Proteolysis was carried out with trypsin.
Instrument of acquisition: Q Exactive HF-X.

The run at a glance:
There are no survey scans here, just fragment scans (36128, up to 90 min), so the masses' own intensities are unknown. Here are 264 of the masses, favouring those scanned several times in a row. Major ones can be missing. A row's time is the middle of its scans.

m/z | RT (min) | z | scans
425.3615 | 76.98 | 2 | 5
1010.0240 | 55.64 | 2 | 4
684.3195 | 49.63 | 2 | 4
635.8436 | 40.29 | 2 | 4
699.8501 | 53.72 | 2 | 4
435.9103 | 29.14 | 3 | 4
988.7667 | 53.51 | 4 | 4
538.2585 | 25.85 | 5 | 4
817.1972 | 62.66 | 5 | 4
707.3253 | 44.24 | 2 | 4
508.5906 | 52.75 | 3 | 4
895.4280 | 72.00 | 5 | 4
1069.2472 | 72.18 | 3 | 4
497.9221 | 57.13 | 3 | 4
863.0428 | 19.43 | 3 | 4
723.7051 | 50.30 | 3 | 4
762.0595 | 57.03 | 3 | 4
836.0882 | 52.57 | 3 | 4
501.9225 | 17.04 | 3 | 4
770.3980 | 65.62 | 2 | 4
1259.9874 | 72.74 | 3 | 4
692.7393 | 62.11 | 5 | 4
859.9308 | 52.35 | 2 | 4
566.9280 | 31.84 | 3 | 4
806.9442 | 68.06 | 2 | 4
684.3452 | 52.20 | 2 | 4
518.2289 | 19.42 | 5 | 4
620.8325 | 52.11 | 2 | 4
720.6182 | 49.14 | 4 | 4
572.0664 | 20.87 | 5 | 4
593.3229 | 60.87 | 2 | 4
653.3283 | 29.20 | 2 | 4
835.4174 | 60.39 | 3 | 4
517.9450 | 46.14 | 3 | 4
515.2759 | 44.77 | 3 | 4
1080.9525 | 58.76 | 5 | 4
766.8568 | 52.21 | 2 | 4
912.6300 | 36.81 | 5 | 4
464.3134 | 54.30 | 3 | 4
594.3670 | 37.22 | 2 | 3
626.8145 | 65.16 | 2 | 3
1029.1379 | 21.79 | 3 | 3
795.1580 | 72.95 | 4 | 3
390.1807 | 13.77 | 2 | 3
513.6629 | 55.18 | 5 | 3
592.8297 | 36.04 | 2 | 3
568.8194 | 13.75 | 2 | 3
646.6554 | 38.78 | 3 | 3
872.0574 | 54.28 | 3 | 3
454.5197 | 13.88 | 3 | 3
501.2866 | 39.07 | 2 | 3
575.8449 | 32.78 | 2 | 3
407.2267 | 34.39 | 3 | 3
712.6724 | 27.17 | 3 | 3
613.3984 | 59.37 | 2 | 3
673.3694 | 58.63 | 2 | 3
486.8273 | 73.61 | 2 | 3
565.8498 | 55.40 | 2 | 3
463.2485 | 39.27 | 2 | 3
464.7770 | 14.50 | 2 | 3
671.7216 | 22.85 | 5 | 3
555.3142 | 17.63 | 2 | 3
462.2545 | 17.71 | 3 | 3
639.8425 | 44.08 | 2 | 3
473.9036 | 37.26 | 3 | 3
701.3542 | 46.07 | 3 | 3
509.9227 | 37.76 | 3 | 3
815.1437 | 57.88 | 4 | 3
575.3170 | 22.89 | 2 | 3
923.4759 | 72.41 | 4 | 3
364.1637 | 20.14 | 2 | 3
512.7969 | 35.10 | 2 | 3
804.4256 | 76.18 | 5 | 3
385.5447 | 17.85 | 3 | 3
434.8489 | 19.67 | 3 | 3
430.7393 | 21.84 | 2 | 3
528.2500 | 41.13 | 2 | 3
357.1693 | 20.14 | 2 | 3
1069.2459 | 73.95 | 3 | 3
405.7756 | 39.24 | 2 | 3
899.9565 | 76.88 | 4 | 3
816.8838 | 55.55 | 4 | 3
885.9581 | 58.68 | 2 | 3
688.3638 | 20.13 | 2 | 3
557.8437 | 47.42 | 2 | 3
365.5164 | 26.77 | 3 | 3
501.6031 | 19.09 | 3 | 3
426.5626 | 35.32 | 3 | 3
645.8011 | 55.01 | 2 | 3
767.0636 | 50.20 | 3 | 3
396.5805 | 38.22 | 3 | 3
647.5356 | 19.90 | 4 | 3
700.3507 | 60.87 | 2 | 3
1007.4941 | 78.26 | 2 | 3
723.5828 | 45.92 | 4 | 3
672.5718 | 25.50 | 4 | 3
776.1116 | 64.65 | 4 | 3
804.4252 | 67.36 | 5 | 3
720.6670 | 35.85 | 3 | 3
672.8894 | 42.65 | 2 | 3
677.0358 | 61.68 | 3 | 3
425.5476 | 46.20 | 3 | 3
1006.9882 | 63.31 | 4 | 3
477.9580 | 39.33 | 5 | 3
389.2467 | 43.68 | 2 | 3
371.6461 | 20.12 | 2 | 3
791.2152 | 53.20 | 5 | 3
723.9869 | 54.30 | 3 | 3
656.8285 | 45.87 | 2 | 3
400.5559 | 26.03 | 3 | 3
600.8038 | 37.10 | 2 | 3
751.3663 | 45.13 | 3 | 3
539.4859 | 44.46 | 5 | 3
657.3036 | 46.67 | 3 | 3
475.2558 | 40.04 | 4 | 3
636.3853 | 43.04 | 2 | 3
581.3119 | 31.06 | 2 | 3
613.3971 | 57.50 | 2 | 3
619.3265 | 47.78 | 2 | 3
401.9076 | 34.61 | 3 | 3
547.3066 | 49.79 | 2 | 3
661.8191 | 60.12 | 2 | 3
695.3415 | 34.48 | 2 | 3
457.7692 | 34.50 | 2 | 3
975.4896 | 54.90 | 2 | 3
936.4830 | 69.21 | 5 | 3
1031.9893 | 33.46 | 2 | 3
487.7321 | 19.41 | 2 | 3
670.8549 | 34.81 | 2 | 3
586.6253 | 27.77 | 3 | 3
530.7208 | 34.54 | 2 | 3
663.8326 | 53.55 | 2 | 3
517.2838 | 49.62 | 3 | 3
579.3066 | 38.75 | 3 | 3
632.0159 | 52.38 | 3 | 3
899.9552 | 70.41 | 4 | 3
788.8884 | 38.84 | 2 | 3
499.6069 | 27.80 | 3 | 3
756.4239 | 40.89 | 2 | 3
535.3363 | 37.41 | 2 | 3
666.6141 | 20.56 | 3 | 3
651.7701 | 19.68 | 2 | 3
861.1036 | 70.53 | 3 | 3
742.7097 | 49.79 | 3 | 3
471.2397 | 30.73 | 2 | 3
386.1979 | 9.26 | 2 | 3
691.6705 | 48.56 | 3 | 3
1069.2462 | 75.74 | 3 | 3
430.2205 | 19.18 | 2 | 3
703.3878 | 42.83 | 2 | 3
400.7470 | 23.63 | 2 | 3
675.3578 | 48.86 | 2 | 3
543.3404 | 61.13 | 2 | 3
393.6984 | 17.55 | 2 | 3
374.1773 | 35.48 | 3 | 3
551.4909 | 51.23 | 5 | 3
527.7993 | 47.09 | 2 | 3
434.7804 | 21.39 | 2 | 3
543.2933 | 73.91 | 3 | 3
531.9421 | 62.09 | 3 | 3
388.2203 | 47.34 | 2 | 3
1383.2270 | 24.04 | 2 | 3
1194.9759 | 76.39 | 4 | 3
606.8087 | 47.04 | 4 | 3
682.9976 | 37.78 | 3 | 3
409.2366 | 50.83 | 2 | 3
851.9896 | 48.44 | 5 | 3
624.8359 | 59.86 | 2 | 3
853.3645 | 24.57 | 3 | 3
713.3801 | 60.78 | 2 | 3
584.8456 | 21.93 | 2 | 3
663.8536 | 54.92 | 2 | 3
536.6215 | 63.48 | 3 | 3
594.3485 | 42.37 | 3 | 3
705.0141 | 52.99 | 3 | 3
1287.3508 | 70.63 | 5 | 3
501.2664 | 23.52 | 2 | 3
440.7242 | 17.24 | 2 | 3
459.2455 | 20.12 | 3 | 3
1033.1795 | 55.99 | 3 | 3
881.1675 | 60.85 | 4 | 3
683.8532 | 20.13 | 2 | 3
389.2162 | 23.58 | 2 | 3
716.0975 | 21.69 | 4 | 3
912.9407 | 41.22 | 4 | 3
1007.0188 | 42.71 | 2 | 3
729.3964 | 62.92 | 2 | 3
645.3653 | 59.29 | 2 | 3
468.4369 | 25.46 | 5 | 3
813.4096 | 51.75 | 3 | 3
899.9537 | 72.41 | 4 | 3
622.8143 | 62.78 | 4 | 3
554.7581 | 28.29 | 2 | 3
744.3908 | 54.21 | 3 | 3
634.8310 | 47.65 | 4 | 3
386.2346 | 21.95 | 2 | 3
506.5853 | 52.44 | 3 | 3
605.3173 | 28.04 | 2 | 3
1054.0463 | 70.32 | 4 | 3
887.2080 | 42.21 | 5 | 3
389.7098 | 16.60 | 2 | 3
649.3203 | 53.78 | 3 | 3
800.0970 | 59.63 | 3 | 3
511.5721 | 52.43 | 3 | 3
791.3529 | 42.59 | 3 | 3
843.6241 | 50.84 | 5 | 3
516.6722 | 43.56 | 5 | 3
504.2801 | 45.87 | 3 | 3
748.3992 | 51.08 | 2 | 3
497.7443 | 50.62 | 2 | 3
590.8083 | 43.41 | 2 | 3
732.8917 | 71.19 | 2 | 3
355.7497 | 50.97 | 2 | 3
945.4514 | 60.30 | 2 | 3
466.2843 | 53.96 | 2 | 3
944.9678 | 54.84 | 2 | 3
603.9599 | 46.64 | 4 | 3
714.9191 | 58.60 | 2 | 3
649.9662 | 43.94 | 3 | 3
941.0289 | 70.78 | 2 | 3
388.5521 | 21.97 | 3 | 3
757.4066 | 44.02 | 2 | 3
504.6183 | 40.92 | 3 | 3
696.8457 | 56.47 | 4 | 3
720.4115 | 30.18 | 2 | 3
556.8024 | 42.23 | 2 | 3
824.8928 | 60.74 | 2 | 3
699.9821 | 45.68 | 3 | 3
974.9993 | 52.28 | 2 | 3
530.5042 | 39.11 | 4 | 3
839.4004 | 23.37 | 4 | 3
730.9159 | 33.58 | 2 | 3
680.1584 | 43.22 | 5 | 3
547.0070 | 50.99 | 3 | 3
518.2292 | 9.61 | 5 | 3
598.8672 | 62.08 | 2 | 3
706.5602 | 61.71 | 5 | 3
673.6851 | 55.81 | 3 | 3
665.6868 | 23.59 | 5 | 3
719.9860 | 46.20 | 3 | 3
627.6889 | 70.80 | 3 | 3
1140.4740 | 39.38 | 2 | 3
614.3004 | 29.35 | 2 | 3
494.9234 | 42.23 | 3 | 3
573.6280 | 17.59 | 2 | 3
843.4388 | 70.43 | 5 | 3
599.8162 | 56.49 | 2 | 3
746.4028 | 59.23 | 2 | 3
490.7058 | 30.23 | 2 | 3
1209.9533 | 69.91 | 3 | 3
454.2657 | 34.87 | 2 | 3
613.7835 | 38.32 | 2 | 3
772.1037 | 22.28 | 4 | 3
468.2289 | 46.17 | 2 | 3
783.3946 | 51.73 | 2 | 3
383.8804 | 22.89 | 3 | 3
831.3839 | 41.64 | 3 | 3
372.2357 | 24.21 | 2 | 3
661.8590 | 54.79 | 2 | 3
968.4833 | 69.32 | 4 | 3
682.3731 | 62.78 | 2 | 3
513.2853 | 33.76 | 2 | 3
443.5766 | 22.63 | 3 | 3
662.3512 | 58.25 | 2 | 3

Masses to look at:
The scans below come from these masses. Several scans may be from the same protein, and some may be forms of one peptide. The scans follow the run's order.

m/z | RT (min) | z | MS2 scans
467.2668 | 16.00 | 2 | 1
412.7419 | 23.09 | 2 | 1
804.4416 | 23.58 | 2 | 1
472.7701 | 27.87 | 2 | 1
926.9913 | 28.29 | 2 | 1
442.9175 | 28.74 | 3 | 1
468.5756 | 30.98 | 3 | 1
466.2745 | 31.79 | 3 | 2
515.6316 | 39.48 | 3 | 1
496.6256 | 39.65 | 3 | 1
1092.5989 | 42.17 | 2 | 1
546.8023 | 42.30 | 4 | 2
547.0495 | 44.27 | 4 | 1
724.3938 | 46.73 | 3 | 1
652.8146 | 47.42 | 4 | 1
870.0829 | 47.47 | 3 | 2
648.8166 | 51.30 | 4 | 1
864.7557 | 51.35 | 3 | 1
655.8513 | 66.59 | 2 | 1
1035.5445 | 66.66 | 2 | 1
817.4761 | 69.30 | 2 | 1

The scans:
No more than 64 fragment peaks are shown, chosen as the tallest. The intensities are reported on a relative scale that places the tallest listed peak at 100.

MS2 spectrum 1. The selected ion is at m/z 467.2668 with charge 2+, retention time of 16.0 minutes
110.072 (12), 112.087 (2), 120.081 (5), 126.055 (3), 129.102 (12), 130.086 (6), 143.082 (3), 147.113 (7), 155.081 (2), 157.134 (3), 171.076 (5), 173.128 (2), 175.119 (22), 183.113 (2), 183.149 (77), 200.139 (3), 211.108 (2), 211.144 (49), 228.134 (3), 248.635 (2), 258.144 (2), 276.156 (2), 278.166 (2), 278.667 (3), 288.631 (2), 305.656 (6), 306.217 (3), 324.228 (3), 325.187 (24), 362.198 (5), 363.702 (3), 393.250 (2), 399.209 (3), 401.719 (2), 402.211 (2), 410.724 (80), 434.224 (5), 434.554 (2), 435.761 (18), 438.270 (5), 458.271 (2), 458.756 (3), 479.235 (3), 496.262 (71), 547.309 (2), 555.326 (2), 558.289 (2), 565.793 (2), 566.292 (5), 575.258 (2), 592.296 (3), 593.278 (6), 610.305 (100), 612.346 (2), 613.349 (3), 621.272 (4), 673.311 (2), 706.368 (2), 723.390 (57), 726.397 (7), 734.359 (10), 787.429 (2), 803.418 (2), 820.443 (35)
Explained peaks: imm(H) at 110.072; imm(R-NH3) at 112.087; y1+ at 175.119; a2+ at 183.149; int. IN-CO at 200.139; b2+ at 211.144; int. IN at 228.134; y4++ at 248.635; y5++ at 305.656; b3-H2O+ at 306.217; b3+ at 324.228; int. PIN at 325.187; y6++ at 362.198; y3+ at 399.209; y7-H2O++ at 401.719; y7-NH3++ at 402.211; y7++ at 410.724; b4+ at 438.270; precursor-NH3++ at 458.756; y4-NH3+ at 479.235; y4+ at 496.262; y5-H2O+ at 592.296; y5-NH3+ at 593.278; y5+ at 610.305; y6-NH3+ at 706.368; y6+ at 723.390; y7-NH3+ at 803.418; y7+ at 820.443
Potential peptides:
- IPINPSHR [0.99]

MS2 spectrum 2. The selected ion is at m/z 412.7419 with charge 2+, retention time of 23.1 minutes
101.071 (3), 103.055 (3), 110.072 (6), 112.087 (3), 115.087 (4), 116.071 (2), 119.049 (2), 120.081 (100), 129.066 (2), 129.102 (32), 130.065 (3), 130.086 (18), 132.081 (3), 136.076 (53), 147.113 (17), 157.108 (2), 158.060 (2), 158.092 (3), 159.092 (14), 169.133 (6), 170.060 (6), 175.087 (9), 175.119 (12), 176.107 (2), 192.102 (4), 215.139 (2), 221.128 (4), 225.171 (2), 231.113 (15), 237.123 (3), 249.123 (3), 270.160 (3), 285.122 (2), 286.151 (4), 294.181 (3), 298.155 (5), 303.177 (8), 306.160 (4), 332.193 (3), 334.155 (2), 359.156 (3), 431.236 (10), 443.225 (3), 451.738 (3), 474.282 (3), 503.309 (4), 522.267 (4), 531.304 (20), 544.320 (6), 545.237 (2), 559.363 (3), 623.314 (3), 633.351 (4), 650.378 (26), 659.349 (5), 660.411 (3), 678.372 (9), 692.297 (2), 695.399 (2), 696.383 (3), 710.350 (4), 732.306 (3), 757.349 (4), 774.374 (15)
Explained peaks: imm(R-NH3) at 112.087; imm(F) at 120.081; y1-H2O+ at 129.102; y1-NH3+ at 130.086; y1+ at 147.113; y2+ at 294.181; b4+ at 474.282; a5+ at 503.309; b5+ at 531.304; a6+ at 650.378; b6+ at 678.372
Potential peptides:
- RIFGGFK [0.95]
Probable second peptide in the scan: FWKDDLQQR [z=3] - y1+ at 175.119; y2+ at 303.177; b2+ at 334.155; y3+ at 431.236; y4+ at 544.320; y5+ at 659.349; y6+ at 774.374

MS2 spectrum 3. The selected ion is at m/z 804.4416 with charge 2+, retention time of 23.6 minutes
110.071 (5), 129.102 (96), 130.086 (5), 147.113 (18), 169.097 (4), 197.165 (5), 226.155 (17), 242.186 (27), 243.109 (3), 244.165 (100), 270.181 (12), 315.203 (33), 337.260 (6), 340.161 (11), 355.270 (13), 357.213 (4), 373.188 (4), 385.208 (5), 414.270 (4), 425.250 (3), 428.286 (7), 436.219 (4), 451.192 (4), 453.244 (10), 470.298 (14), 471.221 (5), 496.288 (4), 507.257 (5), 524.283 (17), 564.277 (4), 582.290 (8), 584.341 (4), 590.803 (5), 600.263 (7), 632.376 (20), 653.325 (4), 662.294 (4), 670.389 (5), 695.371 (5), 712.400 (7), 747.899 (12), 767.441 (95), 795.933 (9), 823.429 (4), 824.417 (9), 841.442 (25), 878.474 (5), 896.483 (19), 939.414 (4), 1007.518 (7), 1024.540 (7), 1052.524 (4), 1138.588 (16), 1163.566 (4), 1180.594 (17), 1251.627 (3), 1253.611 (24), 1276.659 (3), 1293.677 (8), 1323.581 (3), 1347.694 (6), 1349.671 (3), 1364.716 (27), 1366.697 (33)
Explained peaks: y1-H2O+ at 129.102; y1-NH3+ at 130.086; y1+ at 147.113; int. AP at 169.097; y2-H2O+ at 226.155; b2+ at 242.186; int. NQ at 243.109; y2+ at 244.165; y3+ at 315.203; b3-H2O+ at 337.260; int. PGGQ at 340.161; b3+ at 355.270; int. KLD at 357.213; y4+ at 428.286; int. PGGQI at 453.244; b4+ at 470.298; int. LDNQ at 471.221; int. PGGQIA at 524.283; b11-NH3++ at 582.290; b5+ at 584.341; b11++ at 590.803; y7+ at 670.389; b6-NH3+ at 695.371; b6+ at 712.400; y14++ at 747.899; y8+ at 767.441; precursor-NH3++ at 795.933; b7-H2O+ at 823.429; b7-NH3+ at 824.417; b7+ at 841.442; y9-H2O+ at 878.474; y9+ at 896.483; y10-NH3+ at 1007.518; y10+ at 1024.540; y11+ at 1138.588; b11-NH3+ at 1163.566; b11+ at 1180.594; y12+ at 1253.611; b12-NH3+ at 1276.659; b12+ at 1293.677; b13-NH3+ at 1347.694; y13-NH3+ at 1349.671; b13+ at 1364.716; y13+ at 1366.697
Potential peptides:
- LKLDNQEPGGQIAPK [0.99]

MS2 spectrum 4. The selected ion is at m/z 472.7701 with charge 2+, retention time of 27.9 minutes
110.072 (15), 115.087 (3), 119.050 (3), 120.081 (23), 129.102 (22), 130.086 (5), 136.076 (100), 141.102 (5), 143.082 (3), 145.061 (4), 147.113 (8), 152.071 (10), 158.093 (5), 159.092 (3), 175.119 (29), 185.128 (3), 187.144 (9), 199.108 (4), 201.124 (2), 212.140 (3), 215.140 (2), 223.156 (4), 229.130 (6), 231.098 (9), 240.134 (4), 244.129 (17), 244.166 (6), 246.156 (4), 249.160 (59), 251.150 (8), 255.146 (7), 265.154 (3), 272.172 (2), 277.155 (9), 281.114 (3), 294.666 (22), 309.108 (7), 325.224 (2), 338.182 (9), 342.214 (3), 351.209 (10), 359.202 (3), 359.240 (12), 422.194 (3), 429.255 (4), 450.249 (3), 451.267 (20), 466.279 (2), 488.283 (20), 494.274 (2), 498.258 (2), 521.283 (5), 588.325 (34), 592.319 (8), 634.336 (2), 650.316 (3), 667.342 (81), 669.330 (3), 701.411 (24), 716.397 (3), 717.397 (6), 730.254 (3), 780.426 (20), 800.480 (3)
Explained peaks: imm(H) at 110.072; imm(Y) at 136.076; b2+ at 145.061; y1-NH3+ at 158.093; y1+ at 175.119; int. LH-CO at 223.156; b3+ at 244.129; int. IY-CO at 249.160; int. LH at 251.150; int. IY at 277.155; y4++ at 294.666; y2+ at 338.182; y5++ at 351.209; y7++ at 429.255; y3+ at 451.267; a5+ at 466.279; b5+ at 494.274; y4+ at 588.325; y5+ at 701.411; y6+ at 800.480
Potential peptides:
- SGVLHIYR [0.99]

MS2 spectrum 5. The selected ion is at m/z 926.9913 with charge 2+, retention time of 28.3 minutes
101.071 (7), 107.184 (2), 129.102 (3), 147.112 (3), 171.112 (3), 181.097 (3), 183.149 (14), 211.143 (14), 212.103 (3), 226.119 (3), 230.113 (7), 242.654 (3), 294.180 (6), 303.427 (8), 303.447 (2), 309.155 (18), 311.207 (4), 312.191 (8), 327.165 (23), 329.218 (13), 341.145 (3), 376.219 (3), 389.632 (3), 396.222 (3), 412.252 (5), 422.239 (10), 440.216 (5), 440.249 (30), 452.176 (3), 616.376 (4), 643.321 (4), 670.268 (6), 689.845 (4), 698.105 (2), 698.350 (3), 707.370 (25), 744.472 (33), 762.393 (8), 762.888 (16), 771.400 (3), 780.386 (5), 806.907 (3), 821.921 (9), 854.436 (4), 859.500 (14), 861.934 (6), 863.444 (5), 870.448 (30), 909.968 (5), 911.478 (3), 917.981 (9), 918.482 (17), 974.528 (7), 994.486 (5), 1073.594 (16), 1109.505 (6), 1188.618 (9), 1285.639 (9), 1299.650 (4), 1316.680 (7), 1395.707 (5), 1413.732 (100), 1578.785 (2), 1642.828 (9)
Explained peaks: imm(Q) at 101.071; y1-H2O+ at 129.102; y1+ at 147.112; a2+ at 183.149; b2+ at 211.143; int. TQ-H2O at 212.103; int. QP at 226.119; int. TQ at 230.113; b3-H2O+ at 294.180; int. PTQ-H2O at 309.155; b3+ at 312.191; int. PTQ at 327.165; int. PQD at 341.145; y3+ at 376.219; a4+ at 412.252; b4-H2O+ at 422.239; int. PQDV at 440.216; b4+ at 440.249; int. PQDVDD at 670.268; y12++ at 707.370; y6+ at 744.472; y13-NH3++ at 762.888; y13++ at 771.400; b7+ at 780.386; y14++ at 821.921; y7+ at 859.500; y15-NH3++ at 861.934; y15++ at 870.448; precursor-H2O++ at 917.981; precursor-NH3++ at 918.482; y8+ at 974.528; b9+ at 994.486; y9+ at 1073.594; b10+ at 1109.505; y10+ at 1188.618; y11-NH3+ at 1299.650; y11+ at 1316.680; y12-H2O+ at 1395.707; y12+ at 1413.732; y14+ at 1642.828
Potential peptides:
- LPTQPQDVDDVRITQK [0.99]

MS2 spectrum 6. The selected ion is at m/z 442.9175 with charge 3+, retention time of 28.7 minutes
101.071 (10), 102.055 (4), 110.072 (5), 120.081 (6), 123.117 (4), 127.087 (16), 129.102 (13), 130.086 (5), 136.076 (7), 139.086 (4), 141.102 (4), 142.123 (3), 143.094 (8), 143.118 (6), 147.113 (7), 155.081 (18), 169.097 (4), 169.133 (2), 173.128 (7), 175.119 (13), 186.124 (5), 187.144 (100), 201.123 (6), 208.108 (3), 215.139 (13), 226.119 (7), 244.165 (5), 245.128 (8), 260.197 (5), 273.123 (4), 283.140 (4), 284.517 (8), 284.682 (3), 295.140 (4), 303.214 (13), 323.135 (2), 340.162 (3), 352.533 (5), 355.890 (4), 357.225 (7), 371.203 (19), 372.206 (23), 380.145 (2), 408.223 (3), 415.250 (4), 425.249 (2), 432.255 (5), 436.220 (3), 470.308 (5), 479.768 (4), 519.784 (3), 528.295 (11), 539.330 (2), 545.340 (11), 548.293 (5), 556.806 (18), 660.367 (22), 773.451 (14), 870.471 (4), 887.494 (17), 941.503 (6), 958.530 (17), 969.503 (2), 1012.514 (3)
Explained peaks: imm(E) at 102.055; int. GP-CO at 127.087; int. PA-CO at 141.102; int. GP at 155.081; int. PA at 169.097; y1+ at 175.119; a2+ at 187.144; b2+ at 215.139; int. GPA at 226.119; a3+ at 244.165; int. PAN at 283.140; y2+ at 303.214; int. GPAN at 340.162; y9+++ at 352.533; y3+ at 432.255; y8++ at 479.768; y9-NH3++ at 519.784; y9++ at 528.295; y4+ at 545.340; y10-NH3++ at 548.293; y10++ at 556.806; y5+ at 660.367; y6+ at 773.451; y7-NH3+ at 870.471; y7+ at 887.494; y8-NH3+ at 941.503; y8+ at 958.530
Potential peptides:
- TLGPANLDLEKR [0.99]

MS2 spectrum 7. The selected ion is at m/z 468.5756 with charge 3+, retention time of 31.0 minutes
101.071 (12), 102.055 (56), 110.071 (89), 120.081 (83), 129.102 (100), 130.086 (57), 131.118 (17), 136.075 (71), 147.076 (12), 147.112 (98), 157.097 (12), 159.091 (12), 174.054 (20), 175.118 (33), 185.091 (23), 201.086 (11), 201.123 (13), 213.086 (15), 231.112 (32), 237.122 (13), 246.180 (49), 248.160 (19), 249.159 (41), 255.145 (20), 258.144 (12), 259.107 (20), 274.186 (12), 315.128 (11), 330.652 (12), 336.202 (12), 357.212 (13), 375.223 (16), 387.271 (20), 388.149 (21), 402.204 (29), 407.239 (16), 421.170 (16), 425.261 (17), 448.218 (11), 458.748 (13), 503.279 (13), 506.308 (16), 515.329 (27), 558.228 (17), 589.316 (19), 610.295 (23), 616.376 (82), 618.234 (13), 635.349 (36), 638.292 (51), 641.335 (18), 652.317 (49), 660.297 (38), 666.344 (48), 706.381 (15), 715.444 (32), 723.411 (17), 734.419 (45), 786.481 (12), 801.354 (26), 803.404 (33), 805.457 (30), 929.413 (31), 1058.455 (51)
Explained peaks: imm(Q) at 101.071; imm(E) at 102.055; a2+ at 147.076; y1+ at 175.118; y2+ at 274.186; y3+ at 387.271; y4+ at 515.329; y5+ at 616.376; b6+ at 618.234; y6+ at 715.444; y7+ at 786.481
Potential peptides:
- SSAENEAVTQLVR [0.90]

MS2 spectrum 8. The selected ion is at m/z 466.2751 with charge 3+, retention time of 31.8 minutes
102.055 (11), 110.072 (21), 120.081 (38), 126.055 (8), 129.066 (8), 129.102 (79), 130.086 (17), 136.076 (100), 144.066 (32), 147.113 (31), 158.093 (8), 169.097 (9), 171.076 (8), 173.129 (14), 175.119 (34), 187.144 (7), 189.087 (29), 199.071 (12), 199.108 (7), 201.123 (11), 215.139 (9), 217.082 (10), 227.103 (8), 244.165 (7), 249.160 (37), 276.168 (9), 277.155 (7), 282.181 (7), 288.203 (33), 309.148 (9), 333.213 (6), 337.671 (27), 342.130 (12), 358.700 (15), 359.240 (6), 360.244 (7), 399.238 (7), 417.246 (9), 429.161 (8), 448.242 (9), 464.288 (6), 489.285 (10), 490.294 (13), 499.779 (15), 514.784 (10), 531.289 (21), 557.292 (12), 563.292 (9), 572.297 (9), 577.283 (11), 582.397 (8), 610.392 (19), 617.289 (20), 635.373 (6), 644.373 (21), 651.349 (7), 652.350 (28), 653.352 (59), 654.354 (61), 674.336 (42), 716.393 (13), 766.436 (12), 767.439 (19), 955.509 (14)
Explained peaks: imm(E) at 102.055; y1-H2O+ at 129.102; y1-NH3+ at 130.086; y1+ at 147.113; a2+ at 173.129; b2+ at 201.123; y3+ at 333.213; y6++ at 337.671; y4+ at 448.242; y5+ at 577.283; a6+ at 582.397; b6+ at 610.392; y6+ at 674.336; y9+ at 955.509
Potential peptides:
- LSLKPALPEDSVK [0.99]

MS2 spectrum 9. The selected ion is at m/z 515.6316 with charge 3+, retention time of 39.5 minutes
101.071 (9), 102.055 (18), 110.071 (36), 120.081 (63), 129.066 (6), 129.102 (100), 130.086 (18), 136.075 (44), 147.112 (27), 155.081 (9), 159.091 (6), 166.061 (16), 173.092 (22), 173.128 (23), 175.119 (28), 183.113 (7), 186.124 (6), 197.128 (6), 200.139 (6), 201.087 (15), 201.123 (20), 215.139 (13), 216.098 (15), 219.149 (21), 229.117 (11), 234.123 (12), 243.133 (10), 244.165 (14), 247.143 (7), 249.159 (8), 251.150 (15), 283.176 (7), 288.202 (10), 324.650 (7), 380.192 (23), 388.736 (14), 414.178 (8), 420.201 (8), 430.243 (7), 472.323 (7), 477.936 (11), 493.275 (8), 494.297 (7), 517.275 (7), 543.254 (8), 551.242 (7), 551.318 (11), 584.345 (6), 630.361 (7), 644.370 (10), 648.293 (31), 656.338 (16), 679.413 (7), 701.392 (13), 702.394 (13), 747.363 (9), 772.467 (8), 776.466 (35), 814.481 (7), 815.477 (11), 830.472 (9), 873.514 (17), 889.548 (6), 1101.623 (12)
Explained peaks: imm(E) at 102.055; imm(H) at 110.071; imm(F) at 120.081; y1-H2O+ at 129.102; y1-NH3+ at 130.086; imm(Y) at 136.075; y1+ at 147.112; b4++ at 247.143; b2+ at 251.150; b3+ at 380.192; y6++ at 388.736; int. PK(+57.02)F at 430.243; y11+++ at 477.936; b4+ at 493.275; y4+ at 494.297; int. PK(+57.02)FS at 517.275; int. HELY at 543.254; int. PK(+57.02)FSI at 630.361; b5+ at 656.338; y5+ at 679.413; y6+ at 776.466; y7+ at 889.548
Potential peptides:
- IHELYLPK(+57.02)FSIK [0.70]

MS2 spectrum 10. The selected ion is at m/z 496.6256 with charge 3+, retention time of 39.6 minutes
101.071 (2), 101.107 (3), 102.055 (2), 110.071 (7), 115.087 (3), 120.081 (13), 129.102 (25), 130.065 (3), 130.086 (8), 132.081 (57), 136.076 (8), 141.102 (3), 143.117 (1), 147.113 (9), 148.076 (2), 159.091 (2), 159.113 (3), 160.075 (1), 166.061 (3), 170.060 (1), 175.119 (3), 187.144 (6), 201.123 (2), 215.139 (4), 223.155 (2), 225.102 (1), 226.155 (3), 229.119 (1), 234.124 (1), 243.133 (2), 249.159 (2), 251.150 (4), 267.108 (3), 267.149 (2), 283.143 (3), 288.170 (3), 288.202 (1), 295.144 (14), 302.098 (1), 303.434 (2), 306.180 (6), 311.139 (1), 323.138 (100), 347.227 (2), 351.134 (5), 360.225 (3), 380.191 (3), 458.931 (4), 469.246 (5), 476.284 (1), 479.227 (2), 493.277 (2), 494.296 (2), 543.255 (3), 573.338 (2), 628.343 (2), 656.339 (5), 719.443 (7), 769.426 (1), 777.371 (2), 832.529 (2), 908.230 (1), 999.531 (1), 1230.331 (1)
Explained peaks: imm(K) at 101.107; imm(E) at 102.055; imm(H) at 110.071; imm(F) at 120.081; y1-H2O+ at 129.102; y1-NH3+ at 130.086; imm(Y) at 136.076; y1+ at 147.113; a2+ at 223.155; b2+ at 251.150; y3+ at 347.227; y6++ at 360.225; b3+ at 380.191; y11+++ at 458.931; y4-H2O+ at 476.284; b4+ at 493.277; y4+ at 494.296; int. HELY at 543.255; int. PKFSI at 573.338; a5+ at 628.343; b5+ at 656.339; y6+ at 719.443; b6+ at 769.426; y7+ at 832.529
Potential peptides:
- IHELYLPKFSIK [0.99]

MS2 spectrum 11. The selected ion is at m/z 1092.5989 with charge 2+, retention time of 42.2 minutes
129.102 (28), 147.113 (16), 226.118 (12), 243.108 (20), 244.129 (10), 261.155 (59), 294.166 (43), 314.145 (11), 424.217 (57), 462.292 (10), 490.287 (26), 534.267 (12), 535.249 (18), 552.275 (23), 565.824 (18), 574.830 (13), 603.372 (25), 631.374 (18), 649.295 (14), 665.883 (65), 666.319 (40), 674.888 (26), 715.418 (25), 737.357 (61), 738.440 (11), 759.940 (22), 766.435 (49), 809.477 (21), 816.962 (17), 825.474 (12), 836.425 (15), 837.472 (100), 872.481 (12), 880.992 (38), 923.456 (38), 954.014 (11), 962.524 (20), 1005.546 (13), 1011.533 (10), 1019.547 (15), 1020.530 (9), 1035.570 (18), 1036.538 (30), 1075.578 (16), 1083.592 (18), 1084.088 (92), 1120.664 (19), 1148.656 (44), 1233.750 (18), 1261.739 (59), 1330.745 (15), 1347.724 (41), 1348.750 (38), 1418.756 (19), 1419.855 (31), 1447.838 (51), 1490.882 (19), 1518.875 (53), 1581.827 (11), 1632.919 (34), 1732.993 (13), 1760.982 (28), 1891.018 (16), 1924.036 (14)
Explained peaks: y1-H2O+ at 129.102; y1+ at 147.113; int. NQ at 243.108; y2-NH3+ at 244.129; y2+ at 261.155; b2+ at 294.166; int. ANQ at 314.145; y3+ at 424.217; a4+ at 462.292; b4+ at 490.287; y4-H2O+ at 534.267; y4-NH3+ at 535.249; y4+ at 552.275; b10-H2O++ at 565.824; b10++ at 574.830; b5+ at 603.372; b11++ at 631.374; y5-NH3+ at 649.295; b12-H2O++ at 665.883; y5+ at 666.319; b12++ at 674.888; b13-H2O++ at 715.418; y6+ at 737.357; a6+ at 738.440; b14++ at 759.940; b6+ at 766.435; a7+ at 809.477; b15++ at 816.962; y7+ at 836.425; b7+ at 837.472; b16-NH3++ at 872.481; b16++ at 880.992; y8+ at 923.456; b17-NH3++ at 954.014; b17++ at 962.524; y18-H2O++ at 1005.546; b18++ at 1019.547; b9+ at 1035.570; y9+ at 1036.538; precursor-H2O++ at 1083.592; precursor-NH3++ at 1084.088; a10+ at 1120.664; b10+ at 1148.656; a11+ at 1233.750; b11+ at 1261.739; y12+ at 1347.724; y13+ at 1418.756; b13+ at 1447.838; a14+ at 1490.882; b14+ at 1518.875; y14+ at 1581.827; b15+ at 1632.919; b16+ at 1760.982; y17+ at 1891.018; b17+ at 1924.036
Potential peptides:
- RHPVLYAPTILSVANQYNK [0.99]

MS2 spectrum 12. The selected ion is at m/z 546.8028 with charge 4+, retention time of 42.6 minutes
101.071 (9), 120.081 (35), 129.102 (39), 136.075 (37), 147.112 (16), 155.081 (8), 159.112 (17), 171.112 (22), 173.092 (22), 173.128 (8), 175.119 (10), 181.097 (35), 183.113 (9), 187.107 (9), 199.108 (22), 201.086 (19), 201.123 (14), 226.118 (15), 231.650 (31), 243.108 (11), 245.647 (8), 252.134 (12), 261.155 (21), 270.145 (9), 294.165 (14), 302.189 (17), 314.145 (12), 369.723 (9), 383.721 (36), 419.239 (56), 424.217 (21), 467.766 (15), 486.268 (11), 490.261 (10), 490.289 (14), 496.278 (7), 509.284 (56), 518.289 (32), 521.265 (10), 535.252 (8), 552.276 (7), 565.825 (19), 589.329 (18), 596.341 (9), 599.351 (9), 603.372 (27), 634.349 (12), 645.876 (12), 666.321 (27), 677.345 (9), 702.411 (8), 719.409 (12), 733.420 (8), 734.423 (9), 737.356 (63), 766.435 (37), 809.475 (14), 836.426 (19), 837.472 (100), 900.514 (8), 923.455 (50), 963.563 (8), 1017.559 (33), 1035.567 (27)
Same neutral mass as scan 11, at another charge and at about the same time. Recurring here: scan 11's y1+, y2+, y3+, y4+, y5+, y6+, y7+ and y8+.
Explained peaks: imm(Q) at 101.071; y1-H2O+ at 129.102; imm(Y) at 136.075; y1+ at 147.112; int. VA at 171.112; int. LS-CO at 173.128; int. PT-H2O at 181.097; int. LS-H2O at 183.113; b3-H2O++ at 187.107; int. PT at 199.108; int. LS at 201.123; int. NQ at 243.108; b4++ at 245.647; int. APT-H2O at 252.134; y2+ at 261.155; int. APT at 270.145; b2+ at 294.165; b5++ at 302.189; int. ANQ at 314.145; b6++ at 383.721; b7++ at 419.239; y3+ at 424.217; b8++ at 467.766; b4+ at 490.289; b9-H2O++ at 509.284; b9++ at 518.289; y4-NH3+ at 535.252; y4+ at 552.276; b10-H2O++ at 565.825; b5+ at 603.372; y5+ at 666.321; y6+ at 737.356; b6+ at 766.435; a7+ at 809.475; y7+ at 836.426; b7+ at 837.472; y8+ at 923.455; b9-H2O+ at 1017.559; b9+ at 1035.567
Potential peptides:
- RHPVLYAPTILSVANQYNK [0.99]

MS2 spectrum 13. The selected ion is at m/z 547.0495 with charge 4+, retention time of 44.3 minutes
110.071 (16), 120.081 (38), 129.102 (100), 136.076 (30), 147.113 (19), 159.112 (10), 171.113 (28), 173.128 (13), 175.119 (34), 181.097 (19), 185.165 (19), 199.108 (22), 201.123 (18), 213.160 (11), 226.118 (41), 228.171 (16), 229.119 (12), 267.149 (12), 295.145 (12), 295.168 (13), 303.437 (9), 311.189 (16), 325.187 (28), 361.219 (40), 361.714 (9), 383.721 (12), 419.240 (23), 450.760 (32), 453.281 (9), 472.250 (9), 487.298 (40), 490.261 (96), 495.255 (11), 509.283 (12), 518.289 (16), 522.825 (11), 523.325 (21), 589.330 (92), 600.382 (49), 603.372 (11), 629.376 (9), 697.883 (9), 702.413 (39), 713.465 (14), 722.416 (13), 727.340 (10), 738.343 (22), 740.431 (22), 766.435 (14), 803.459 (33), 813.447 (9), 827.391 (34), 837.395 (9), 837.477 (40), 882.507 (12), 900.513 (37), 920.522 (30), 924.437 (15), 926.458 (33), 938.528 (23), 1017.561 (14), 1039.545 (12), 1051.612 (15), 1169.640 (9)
Explained peaks: imm(H) at 110.071; y1-H2O+ at 129.102; imm(Y) at 136.076; y1+ at 147.113; b6++ at 383.721; b7++ at 419.240; b9-H2O++ at 509.283; b9++ at 518.289; b5+ at 603.372; y6+ at 738.343; b6+ at 766.435; b7+ at 837.477; y8+ at 924.437; b9-H2O+ at 1017.561
Potential peptides:
- RHPVLYAPTILSVAN(+0.98)QYNK [0.40]
- RHPVLYAPTILSVANQYN(+0.98)K [0.35]
- RHPVLYAPTILSVANQ(+0.98)YNK [0.10]

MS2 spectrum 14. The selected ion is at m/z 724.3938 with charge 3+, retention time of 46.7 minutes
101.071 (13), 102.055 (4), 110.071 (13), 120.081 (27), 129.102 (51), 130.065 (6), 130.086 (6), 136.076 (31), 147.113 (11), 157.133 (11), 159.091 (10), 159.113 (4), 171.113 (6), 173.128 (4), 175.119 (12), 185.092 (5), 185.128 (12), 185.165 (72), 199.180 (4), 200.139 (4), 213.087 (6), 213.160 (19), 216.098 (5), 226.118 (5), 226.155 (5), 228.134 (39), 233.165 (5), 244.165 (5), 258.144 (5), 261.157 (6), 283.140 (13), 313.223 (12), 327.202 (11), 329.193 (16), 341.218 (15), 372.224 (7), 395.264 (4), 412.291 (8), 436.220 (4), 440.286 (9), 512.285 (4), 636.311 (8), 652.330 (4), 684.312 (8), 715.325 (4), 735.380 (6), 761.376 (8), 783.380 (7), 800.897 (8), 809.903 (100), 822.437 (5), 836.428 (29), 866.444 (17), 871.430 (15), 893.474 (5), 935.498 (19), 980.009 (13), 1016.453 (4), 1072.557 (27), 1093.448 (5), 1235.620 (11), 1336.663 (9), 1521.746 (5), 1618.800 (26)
Explained peaks: imm(Q) at 101.071; imm(H) at 110.071; imm(Y) at 136.076; int. IG at 171.113; y1+ at 175.119; a2+ at 185.165; b2+ at 213.160; int. IGG at 228.134; int. PGQ at 283.140; b4+ at 327.202; int. IGGL at 341.218; a5+ at 412.291; b5+ at 440.286; y5+ at 636.311; int. PGQTYH at 684.312; y6+ at 735.380; y13++ at 761.376; y14-H2O++ at 800.897; y14++ at 809.903; y7+ at 836.428; y15++ at 866.444; y8+ at 935.498; y18++ at 980.009; y9+ at 1072.557; y10+ at 1235.620; y11+ at 1336.663; y13+ at 1521.746; y14+ at 1618.800
Potential peptides:
- VIGGLLPGQTYHVTVTC(+57.02)SLR [0.99]

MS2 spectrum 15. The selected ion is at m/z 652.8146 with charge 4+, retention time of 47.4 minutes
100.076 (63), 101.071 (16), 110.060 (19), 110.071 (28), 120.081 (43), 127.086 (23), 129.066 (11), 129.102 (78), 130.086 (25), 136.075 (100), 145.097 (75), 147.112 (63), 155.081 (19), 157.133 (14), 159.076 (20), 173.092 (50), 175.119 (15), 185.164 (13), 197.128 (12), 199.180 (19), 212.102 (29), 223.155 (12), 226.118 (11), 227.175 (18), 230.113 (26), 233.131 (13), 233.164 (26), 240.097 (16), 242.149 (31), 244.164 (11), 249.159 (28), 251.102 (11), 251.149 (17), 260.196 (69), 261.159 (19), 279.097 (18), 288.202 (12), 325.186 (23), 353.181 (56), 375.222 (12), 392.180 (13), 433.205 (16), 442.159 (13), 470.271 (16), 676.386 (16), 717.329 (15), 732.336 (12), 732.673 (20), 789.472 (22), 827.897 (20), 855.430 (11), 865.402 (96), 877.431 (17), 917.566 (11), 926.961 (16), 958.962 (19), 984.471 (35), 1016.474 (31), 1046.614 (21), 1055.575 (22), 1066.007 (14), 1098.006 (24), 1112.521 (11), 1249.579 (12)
Explained peaks: imm(Q) at 101.071; imm(H) at 110.071; int. GA at 129.066; y1-H2O+ at 129.102; y1-NH3+ at 130.086; imm(Y) at 136.075; a2+ at 145.097; y1+ at 147.112; b2-H2O+ at 155.081; int. TG at 159.076; b2+ at 173.092; b3-H2O+ at 212.102; b3+ at 230.113; int. GAL at 242.149; int. YD-CO at 251.102; y2+ at 260.196; int. YD at 279.097; y3+ at 375.222; int. LYD at 392.180; int. YDY at 442.159; y17+++ at 732.336; y17+++ iso1 at 732.673; y13++ at 827.897; y7+ at 855.430; y14++ at 877.431; y8+ at 984.471; y16++ at 1016.474; y17-CH4SO++ at 1066.007; y17++ at 1098.006; y9+ at 1112.521; y10+ at 1249.579
Potential peptides:
- ATGALYDYVNKYHQEYM(+15.99)GLDLK [0.99]

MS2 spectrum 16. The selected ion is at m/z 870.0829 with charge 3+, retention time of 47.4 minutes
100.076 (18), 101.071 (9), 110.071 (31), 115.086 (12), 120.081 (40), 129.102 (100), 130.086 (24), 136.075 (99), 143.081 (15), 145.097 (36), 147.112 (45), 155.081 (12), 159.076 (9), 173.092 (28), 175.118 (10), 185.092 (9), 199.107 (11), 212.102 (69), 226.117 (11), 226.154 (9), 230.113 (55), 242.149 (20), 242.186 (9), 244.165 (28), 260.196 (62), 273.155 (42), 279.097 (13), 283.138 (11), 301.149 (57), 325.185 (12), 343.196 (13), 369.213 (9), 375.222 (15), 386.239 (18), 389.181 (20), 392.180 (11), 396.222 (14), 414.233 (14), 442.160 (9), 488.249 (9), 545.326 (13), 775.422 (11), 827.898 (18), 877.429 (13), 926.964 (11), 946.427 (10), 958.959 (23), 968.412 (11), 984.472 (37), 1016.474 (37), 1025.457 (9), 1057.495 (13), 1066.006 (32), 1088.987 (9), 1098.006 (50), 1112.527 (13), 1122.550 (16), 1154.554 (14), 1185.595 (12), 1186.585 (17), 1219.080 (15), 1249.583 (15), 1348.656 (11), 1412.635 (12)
The same neutral mass as scan 15, at another charge and at about the same time. Recurring here: scan 15's y2+, y3+, y8+, y9+, y10+, y13++, y16++ and y17++.
Explained peaks: imm(Q) at 101.071; imm(H) at 110.071; y1-H2O+ at 129.102; y1-NH3+ at 130.086; imm(Y) at 136.075; a2+ at 145.097; y1+ at 147.112; b2-H2O+ at 155.081; int. TG at 159.076; b2+ at 173.092; b3-H2O+ at 212.102; b3+ at 230.113; int. GAL at 242.149; y2-H2O+ at 242.186; y2+ at 260.196; a4+ at 273.155; int. YD at 279.097; b4-H2O+ at 283.138; b4+ at 301.149; int. TGAL at 343.196; y3+ at 375.222; a5+ at 386.239; int. LYD at 392.180; b5-H2O+ at 396.222; b5+ at 414.233; int. YDY at 442.160; y5+ at 545.326; y13++ at 827.898; y8+ at 984.472; y16++ at 1016.474; y17-CH4SO++ at 1066.006; y17-H2O++ at 1088.987; y17++ at 1098.006; y9+ at 1112.527; y18-CH4SO++ at 1122.550; y18++ at 1154.554; y10+ at 1249.583; y11-CH4SO+ at 1348.656; y11+ at 1412.635
Potential peptides:
- ATGALYDYVNKYHQEYM(+15.99)GLDLK [0.99]

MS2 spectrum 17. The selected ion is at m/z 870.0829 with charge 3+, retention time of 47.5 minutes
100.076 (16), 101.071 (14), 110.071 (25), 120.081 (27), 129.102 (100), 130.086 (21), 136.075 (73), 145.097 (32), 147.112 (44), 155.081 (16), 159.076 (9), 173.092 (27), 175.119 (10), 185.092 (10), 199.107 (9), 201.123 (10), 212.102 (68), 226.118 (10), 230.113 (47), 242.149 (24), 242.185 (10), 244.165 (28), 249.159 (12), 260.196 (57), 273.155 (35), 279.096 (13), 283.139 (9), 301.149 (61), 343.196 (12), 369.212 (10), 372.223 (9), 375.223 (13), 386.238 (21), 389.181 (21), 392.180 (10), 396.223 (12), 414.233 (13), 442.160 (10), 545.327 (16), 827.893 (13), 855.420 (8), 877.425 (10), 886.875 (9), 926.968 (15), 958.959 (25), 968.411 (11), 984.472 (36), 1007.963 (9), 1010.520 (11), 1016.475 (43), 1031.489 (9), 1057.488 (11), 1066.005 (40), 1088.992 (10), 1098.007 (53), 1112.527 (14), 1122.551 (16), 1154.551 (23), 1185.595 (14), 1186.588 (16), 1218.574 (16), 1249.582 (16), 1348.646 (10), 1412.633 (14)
The same precursor as scan 16 and at about the same time. Shared peaks include scan 16's y8+, y9+, y10+, y11+, y13++, y16++, y17++ and y18++.
Explained peaks: imm(Q) at 101.071; imm(H) at 110.071; y1-H2O+ at 129.102; y1-NH3+ at 130.086; imm(Y) at 136.075; a2+ at 145.097; y1+ at 147.112; b2-H2O+ at 155.081; int. TG at 159.076; b2+ at 173.092; b3-H2O+ at 212.102; b3+ at 230.113; int. GAL at 242.149; y2-H2O+ at 242.185; y2+ at 260.196; a4+ at 273.155; int. YD at 279.096; b4-H2O+ at 283.139; b4+ at 301.149; int. TGAL at 343.196; y3+ at 375.223; a5+ at 386.238; int. LYD at 392.180; b5-H2O+ at 396.223; b5+ at 414.233; int. YDY at 442.160; y5+ at 545.327; y13++ at 827.893; y7+ at 855.420; y8+ at 984.472; y16-NH3++ at 1007.963; y16++ at 1016.475; y17-CH4SO++ at 1066.005; y17-H2O++ at 1088.992; y17++ at 1098.007; y9+ at 1112.527; y18-CH4SO++ at 1122.551; y18++ at 1154.551; y20++ at 1218.574; y10+ at 1249.582; y11-CH4SO+ at 1348.646; y11+ at 1412.633
Potential peptides:
- ATGALYDYVNKYHQEYM(+15.99)GLDLK [0.99]

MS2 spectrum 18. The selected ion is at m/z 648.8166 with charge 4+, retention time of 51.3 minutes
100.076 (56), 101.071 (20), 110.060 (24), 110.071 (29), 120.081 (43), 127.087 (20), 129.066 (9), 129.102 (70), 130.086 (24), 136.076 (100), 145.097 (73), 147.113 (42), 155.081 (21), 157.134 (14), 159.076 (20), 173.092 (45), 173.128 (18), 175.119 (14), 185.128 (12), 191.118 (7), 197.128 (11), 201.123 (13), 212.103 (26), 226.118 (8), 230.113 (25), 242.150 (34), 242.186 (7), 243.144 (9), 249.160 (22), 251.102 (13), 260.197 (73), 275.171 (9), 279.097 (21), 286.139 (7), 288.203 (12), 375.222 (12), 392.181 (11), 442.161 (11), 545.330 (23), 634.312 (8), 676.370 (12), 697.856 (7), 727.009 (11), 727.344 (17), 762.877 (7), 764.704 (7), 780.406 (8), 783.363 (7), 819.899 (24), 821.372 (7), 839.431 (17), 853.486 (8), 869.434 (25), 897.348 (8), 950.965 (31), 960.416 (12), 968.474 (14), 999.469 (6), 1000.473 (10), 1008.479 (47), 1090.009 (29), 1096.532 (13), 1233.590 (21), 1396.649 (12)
Compared with scan 16, this peptide measures about 15.99 Da lighter. The peaks in common include that scan's b2+, b3+, y1+, y2+, y3+ and y5+. Moved by the same mass, divided by the ion's charge: scan 16's y8+ to 968.474, y9+ to 1096.532, y10+ to 1233.590, y11+ to 1396.649, y13++ to 819.899.
Explained peaks: imm(Q) at 101.071; imm(H) at 110.071; int. GA at 129.066; y1-H2O+ at 129.102; y1-NH3+ at 130.086; imm(Y) at 136.076; a2+ at 145.097; y1+ at 147.113; b2-H2O+ at 155.081; int. AL-CO at 157.134; int. TG at 159.076; b2+ at 173.092; int. AL at 185.128; b3-H2O+ at 212.103; b3+ at 230.113; int. GAL at 242.150; y2-H2O+ at 242.186; int. NK at 243.144; int. YD-CO at 251.102; y2+ at 260.197; int. YD at 279.097; int. GLD at 286.139; y3+ at 375.222; int. LYD at 392.181; int. YDY at 442.161; y5+ at 545.330; y15+++ at 634.312; y6+ at 676.370; y17+++ at 727.009; y17+++ iso1 at 727.344; y12++ at 762.877; y18+++ at 764.704; y13++ at 819.899; y7+ at 839.431; y14++ at 869.434; y15++ at 950.965; y8+ at 968.474; y16-H2O++ at 999.469; y16++ at 1008.479; y17++ at 1090.009; y9+ at 1096.532; y10+ at 1233.590; y11+ at 1396.649
Potential peptides:
- ATGALYDYVNKYHQEYMGLDLK [0.99]

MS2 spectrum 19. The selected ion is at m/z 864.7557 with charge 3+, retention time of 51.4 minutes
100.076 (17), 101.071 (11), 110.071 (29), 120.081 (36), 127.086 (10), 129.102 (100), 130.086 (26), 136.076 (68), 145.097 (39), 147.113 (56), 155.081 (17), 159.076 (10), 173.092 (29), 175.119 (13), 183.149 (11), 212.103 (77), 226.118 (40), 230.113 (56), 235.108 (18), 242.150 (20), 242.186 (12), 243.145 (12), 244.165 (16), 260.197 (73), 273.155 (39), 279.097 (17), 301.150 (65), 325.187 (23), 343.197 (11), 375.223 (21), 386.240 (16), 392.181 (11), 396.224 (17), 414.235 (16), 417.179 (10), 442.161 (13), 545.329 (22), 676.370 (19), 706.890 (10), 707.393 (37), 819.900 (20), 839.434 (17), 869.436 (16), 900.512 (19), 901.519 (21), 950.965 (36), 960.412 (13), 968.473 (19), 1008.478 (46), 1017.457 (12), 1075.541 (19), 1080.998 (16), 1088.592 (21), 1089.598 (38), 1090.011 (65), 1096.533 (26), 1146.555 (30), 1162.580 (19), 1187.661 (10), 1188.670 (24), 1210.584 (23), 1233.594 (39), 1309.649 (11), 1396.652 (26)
The same neutral mass as scan 18, at another charge and at about the same time. Shared peaks include that scan's y9+, y10+, y11+, y13++, y14++, y15++, y16++ and y17++.
Explained peaks: imm(Q) at 101.071; imm(H) at 110.071; y1-H2O+ at 129.102; y1-NH3+ at 130.086; imm(Y) at 136.076; a2+ at 145.097; y1+ at 147.113; b2-H2O+ at 155.081; int. TG at 159.076; b2+ at 173.092; b3-H2O+ at 212.103; b3+ at 230.113; int. GAL at 242.150; y2-H2O+ at 242.186; int. NK at 243.145; y2+ at 260.197; a4+ at 273.155; int. YD at 279.097; b4+ at 301.150; int. TGAL at 343.197; y3+ at 375.223; a5+ at 386.240; int. LYD at 392.181; b5-H2O+ at 396.224; b5+ at 414.235; int. MGLD at 417.179; int. YDY at 442.161; y5+ at 545.329; y6+ at 676.370; y13++ at 819.900; y7+ at 839.434; y14++ at 869.436; y15++ at 950.965; y8+ at 968.473; y16++ at 1008.478; y17-H2O++ at 1080.998; y17++ at 1090.011; y9+ at 1096.533; y18++ at 1146.555; y20++ at 1210.584; y10+ at 1233.594; y11+ at 1396.652
Potential peptides:
- ATGALYDYVNKYHQEYMGLDLK [0.99]

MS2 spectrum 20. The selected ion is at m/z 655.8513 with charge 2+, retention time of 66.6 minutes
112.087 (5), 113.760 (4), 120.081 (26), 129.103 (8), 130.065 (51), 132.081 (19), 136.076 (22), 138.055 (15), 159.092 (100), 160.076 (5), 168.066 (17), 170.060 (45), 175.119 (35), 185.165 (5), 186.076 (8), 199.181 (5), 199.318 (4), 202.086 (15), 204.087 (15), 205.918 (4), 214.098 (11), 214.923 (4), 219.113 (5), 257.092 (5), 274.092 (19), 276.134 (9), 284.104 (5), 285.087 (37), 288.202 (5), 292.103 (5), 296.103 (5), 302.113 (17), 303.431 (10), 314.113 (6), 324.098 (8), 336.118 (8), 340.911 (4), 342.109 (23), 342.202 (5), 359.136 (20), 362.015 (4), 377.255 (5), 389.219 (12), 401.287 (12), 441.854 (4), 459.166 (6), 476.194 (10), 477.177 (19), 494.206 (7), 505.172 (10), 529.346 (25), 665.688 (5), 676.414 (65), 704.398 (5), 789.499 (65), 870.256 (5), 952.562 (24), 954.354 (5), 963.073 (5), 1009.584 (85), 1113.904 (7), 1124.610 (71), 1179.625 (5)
Explained peaks: imm(R-NH3) at 112.087; imm(F) at 120.081; imm(Y) at 136.076; imm(W) at 159.092; y1+ at 175.119; int. FQ at 276.134; b2-H2O+ at 284.104; y2+ at 288.202; b2+ at 302.113; int. DGY at 336.118; b3+ at 359.136; int. LFQ at 389.219; y3+ at 401.287; y4+ at 529.346; y5+ at 676.414; y6+ at 789.499; y7+ at 952.562; y8+ at 1009.584; y9+ at 1124.610
Potential peptides:
- WDGYLFQLLR [0.99]

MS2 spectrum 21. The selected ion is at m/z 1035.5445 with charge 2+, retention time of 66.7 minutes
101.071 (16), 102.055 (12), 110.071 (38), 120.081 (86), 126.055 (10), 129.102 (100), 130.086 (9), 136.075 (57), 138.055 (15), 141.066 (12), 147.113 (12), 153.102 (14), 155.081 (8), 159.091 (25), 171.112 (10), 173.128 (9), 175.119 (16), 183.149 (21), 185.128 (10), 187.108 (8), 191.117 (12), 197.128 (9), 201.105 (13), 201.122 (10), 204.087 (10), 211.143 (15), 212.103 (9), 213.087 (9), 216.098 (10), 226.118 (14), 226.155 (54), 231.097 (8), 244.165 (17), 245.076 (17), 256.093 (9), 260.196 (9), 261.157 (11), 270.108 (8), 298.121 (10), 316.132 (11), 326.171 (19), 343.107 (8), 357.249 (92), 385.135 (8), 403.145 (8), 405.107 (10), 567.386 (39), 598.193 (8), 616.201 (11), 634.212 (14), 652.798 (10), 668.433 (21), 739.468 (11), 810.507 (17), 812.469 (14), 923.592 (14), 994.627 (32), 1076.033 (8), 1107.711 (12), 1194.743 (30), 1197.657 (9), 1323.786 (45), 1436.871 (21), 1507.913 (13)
Explained peaks: imm(E) at 102.055; b2-H2O+ at 141.066; b3-H2O+ at 256.093; y2+ at 260.196; y3+ at 357.249; b4-H2O+ at 385.135; b4+ at 403.145; int. DEC(+57.02) at 405.107; y5+ at 567.386; b6-H2O+ at 616.201; b6+ at 634.212; y6+ at 668.433; y7+ at 739.468; y8+ at 810.507; y9+ at 923.592; y10+ at 994.627; y11+ at 1107.711; y12+ at 1194.743; y13+ at 1323.786; y14+ at 1436.871; y15+ at 1507.913
Potential peptides:
- GTDEC(+57.02)AIESIALAATPIPKL [0.99]

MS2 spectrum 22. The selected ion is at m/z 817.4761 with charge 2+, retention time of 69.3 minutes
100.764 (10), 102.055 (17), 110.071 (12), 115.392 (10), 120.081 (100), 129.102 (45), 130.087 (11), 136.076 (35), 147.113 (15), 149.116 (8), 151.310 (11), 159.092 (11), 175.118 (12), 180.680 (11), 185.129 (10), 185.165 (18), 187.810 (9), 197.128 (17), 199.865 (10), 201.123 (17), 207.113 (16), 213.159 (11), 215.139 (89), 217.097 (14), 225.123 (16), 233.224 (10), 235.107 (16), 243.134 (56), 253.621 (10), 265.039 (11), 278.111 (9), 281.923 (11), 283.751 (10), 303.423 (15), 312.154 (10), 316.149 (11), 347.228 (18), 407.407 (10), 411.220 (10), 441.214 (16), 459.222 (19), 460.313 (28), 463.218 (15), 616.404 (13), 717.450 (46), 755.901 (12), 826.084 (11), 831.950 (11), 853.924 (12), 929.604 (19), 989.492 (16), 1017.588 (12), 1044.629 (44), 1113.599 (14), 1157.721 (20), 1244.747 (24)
Explained peaks: a1+ at 102.055; imm(F) at 120.081; y1-H2O+ at 129.102; y1-NH3+ at 130.087; y1+ at 147.113; int. LV-CO at 185.165; int. SL at 201.123; int. FS-CO at 207.113; int. LV at 213.159; a2+ at 215.139; int. FS-H2O at 217.097; b2-H2O+ at 225.123; int. FS at 235.107; b2+ at 243.134; int. SLD at 316.149; y3+ at 347.228; b4-H2O+ at 459.222; y4+ at 460.313; int. FSLD at 463.218; y6+ at 616.404; y7+ at 717.450; y9+ at 929.604; y10+ at 1044.629; y11+ at 1157.721; y12+ at 1244.747
Potential peptides:
- ELFSLDLVTGVLTVK [0.99]

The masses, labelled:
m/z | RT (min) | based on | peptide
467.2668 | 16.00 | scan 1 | IPINPSHR
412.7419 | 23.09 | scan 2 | RIFGGFK
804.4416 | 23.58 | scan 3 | LKLDNQEPGGQIAPK
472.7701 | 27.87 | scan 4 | SGVLHIYR
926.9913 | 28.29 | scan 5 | LPTQPQDVDDVRITQK
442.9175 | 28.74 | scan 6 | TLGPANLDLEKR
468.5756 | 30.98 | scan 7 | SSAENEAVTQLVR
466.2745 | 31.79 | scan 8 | LSLKPALPEDSVK
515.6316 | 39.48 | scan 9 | IHELYLPK(+57.02)FSIK (uncertain)
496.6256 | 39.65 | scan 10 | IHELYLPKFSIK
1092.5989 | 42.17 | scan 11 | RHPVLYAPTILSVANQYNK
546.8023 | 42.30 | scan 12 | RHPVLYAPTILSVANQYNK
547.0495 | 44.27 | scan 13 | RHPVLYAPTILSVAN(+0.98)QYNK (site uncertain)
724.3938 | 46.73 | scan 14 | VIGGLLPGQTYHVTVTC(+57.02)SLR
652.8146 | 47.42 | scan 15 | ATGALYDYVNKYHQEYM(+15.99)GLDLK
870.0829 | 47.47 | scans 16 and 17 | ATGALYDYVNKYHQEYM(+15.99)GLDLK
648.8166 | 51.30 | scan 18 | ATGALYDYVNKYHQEYMGLDLK
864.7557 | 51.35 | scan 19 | ATGALYDYVNKYHQEYMGLDLK
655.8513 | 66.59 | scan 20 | WDGYLFQLLR
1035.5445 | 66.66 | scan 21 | GTDEC(+57.02)AIESIALAATPIPKL
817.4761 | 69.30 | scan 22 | ELFSLDLVTGVLTVK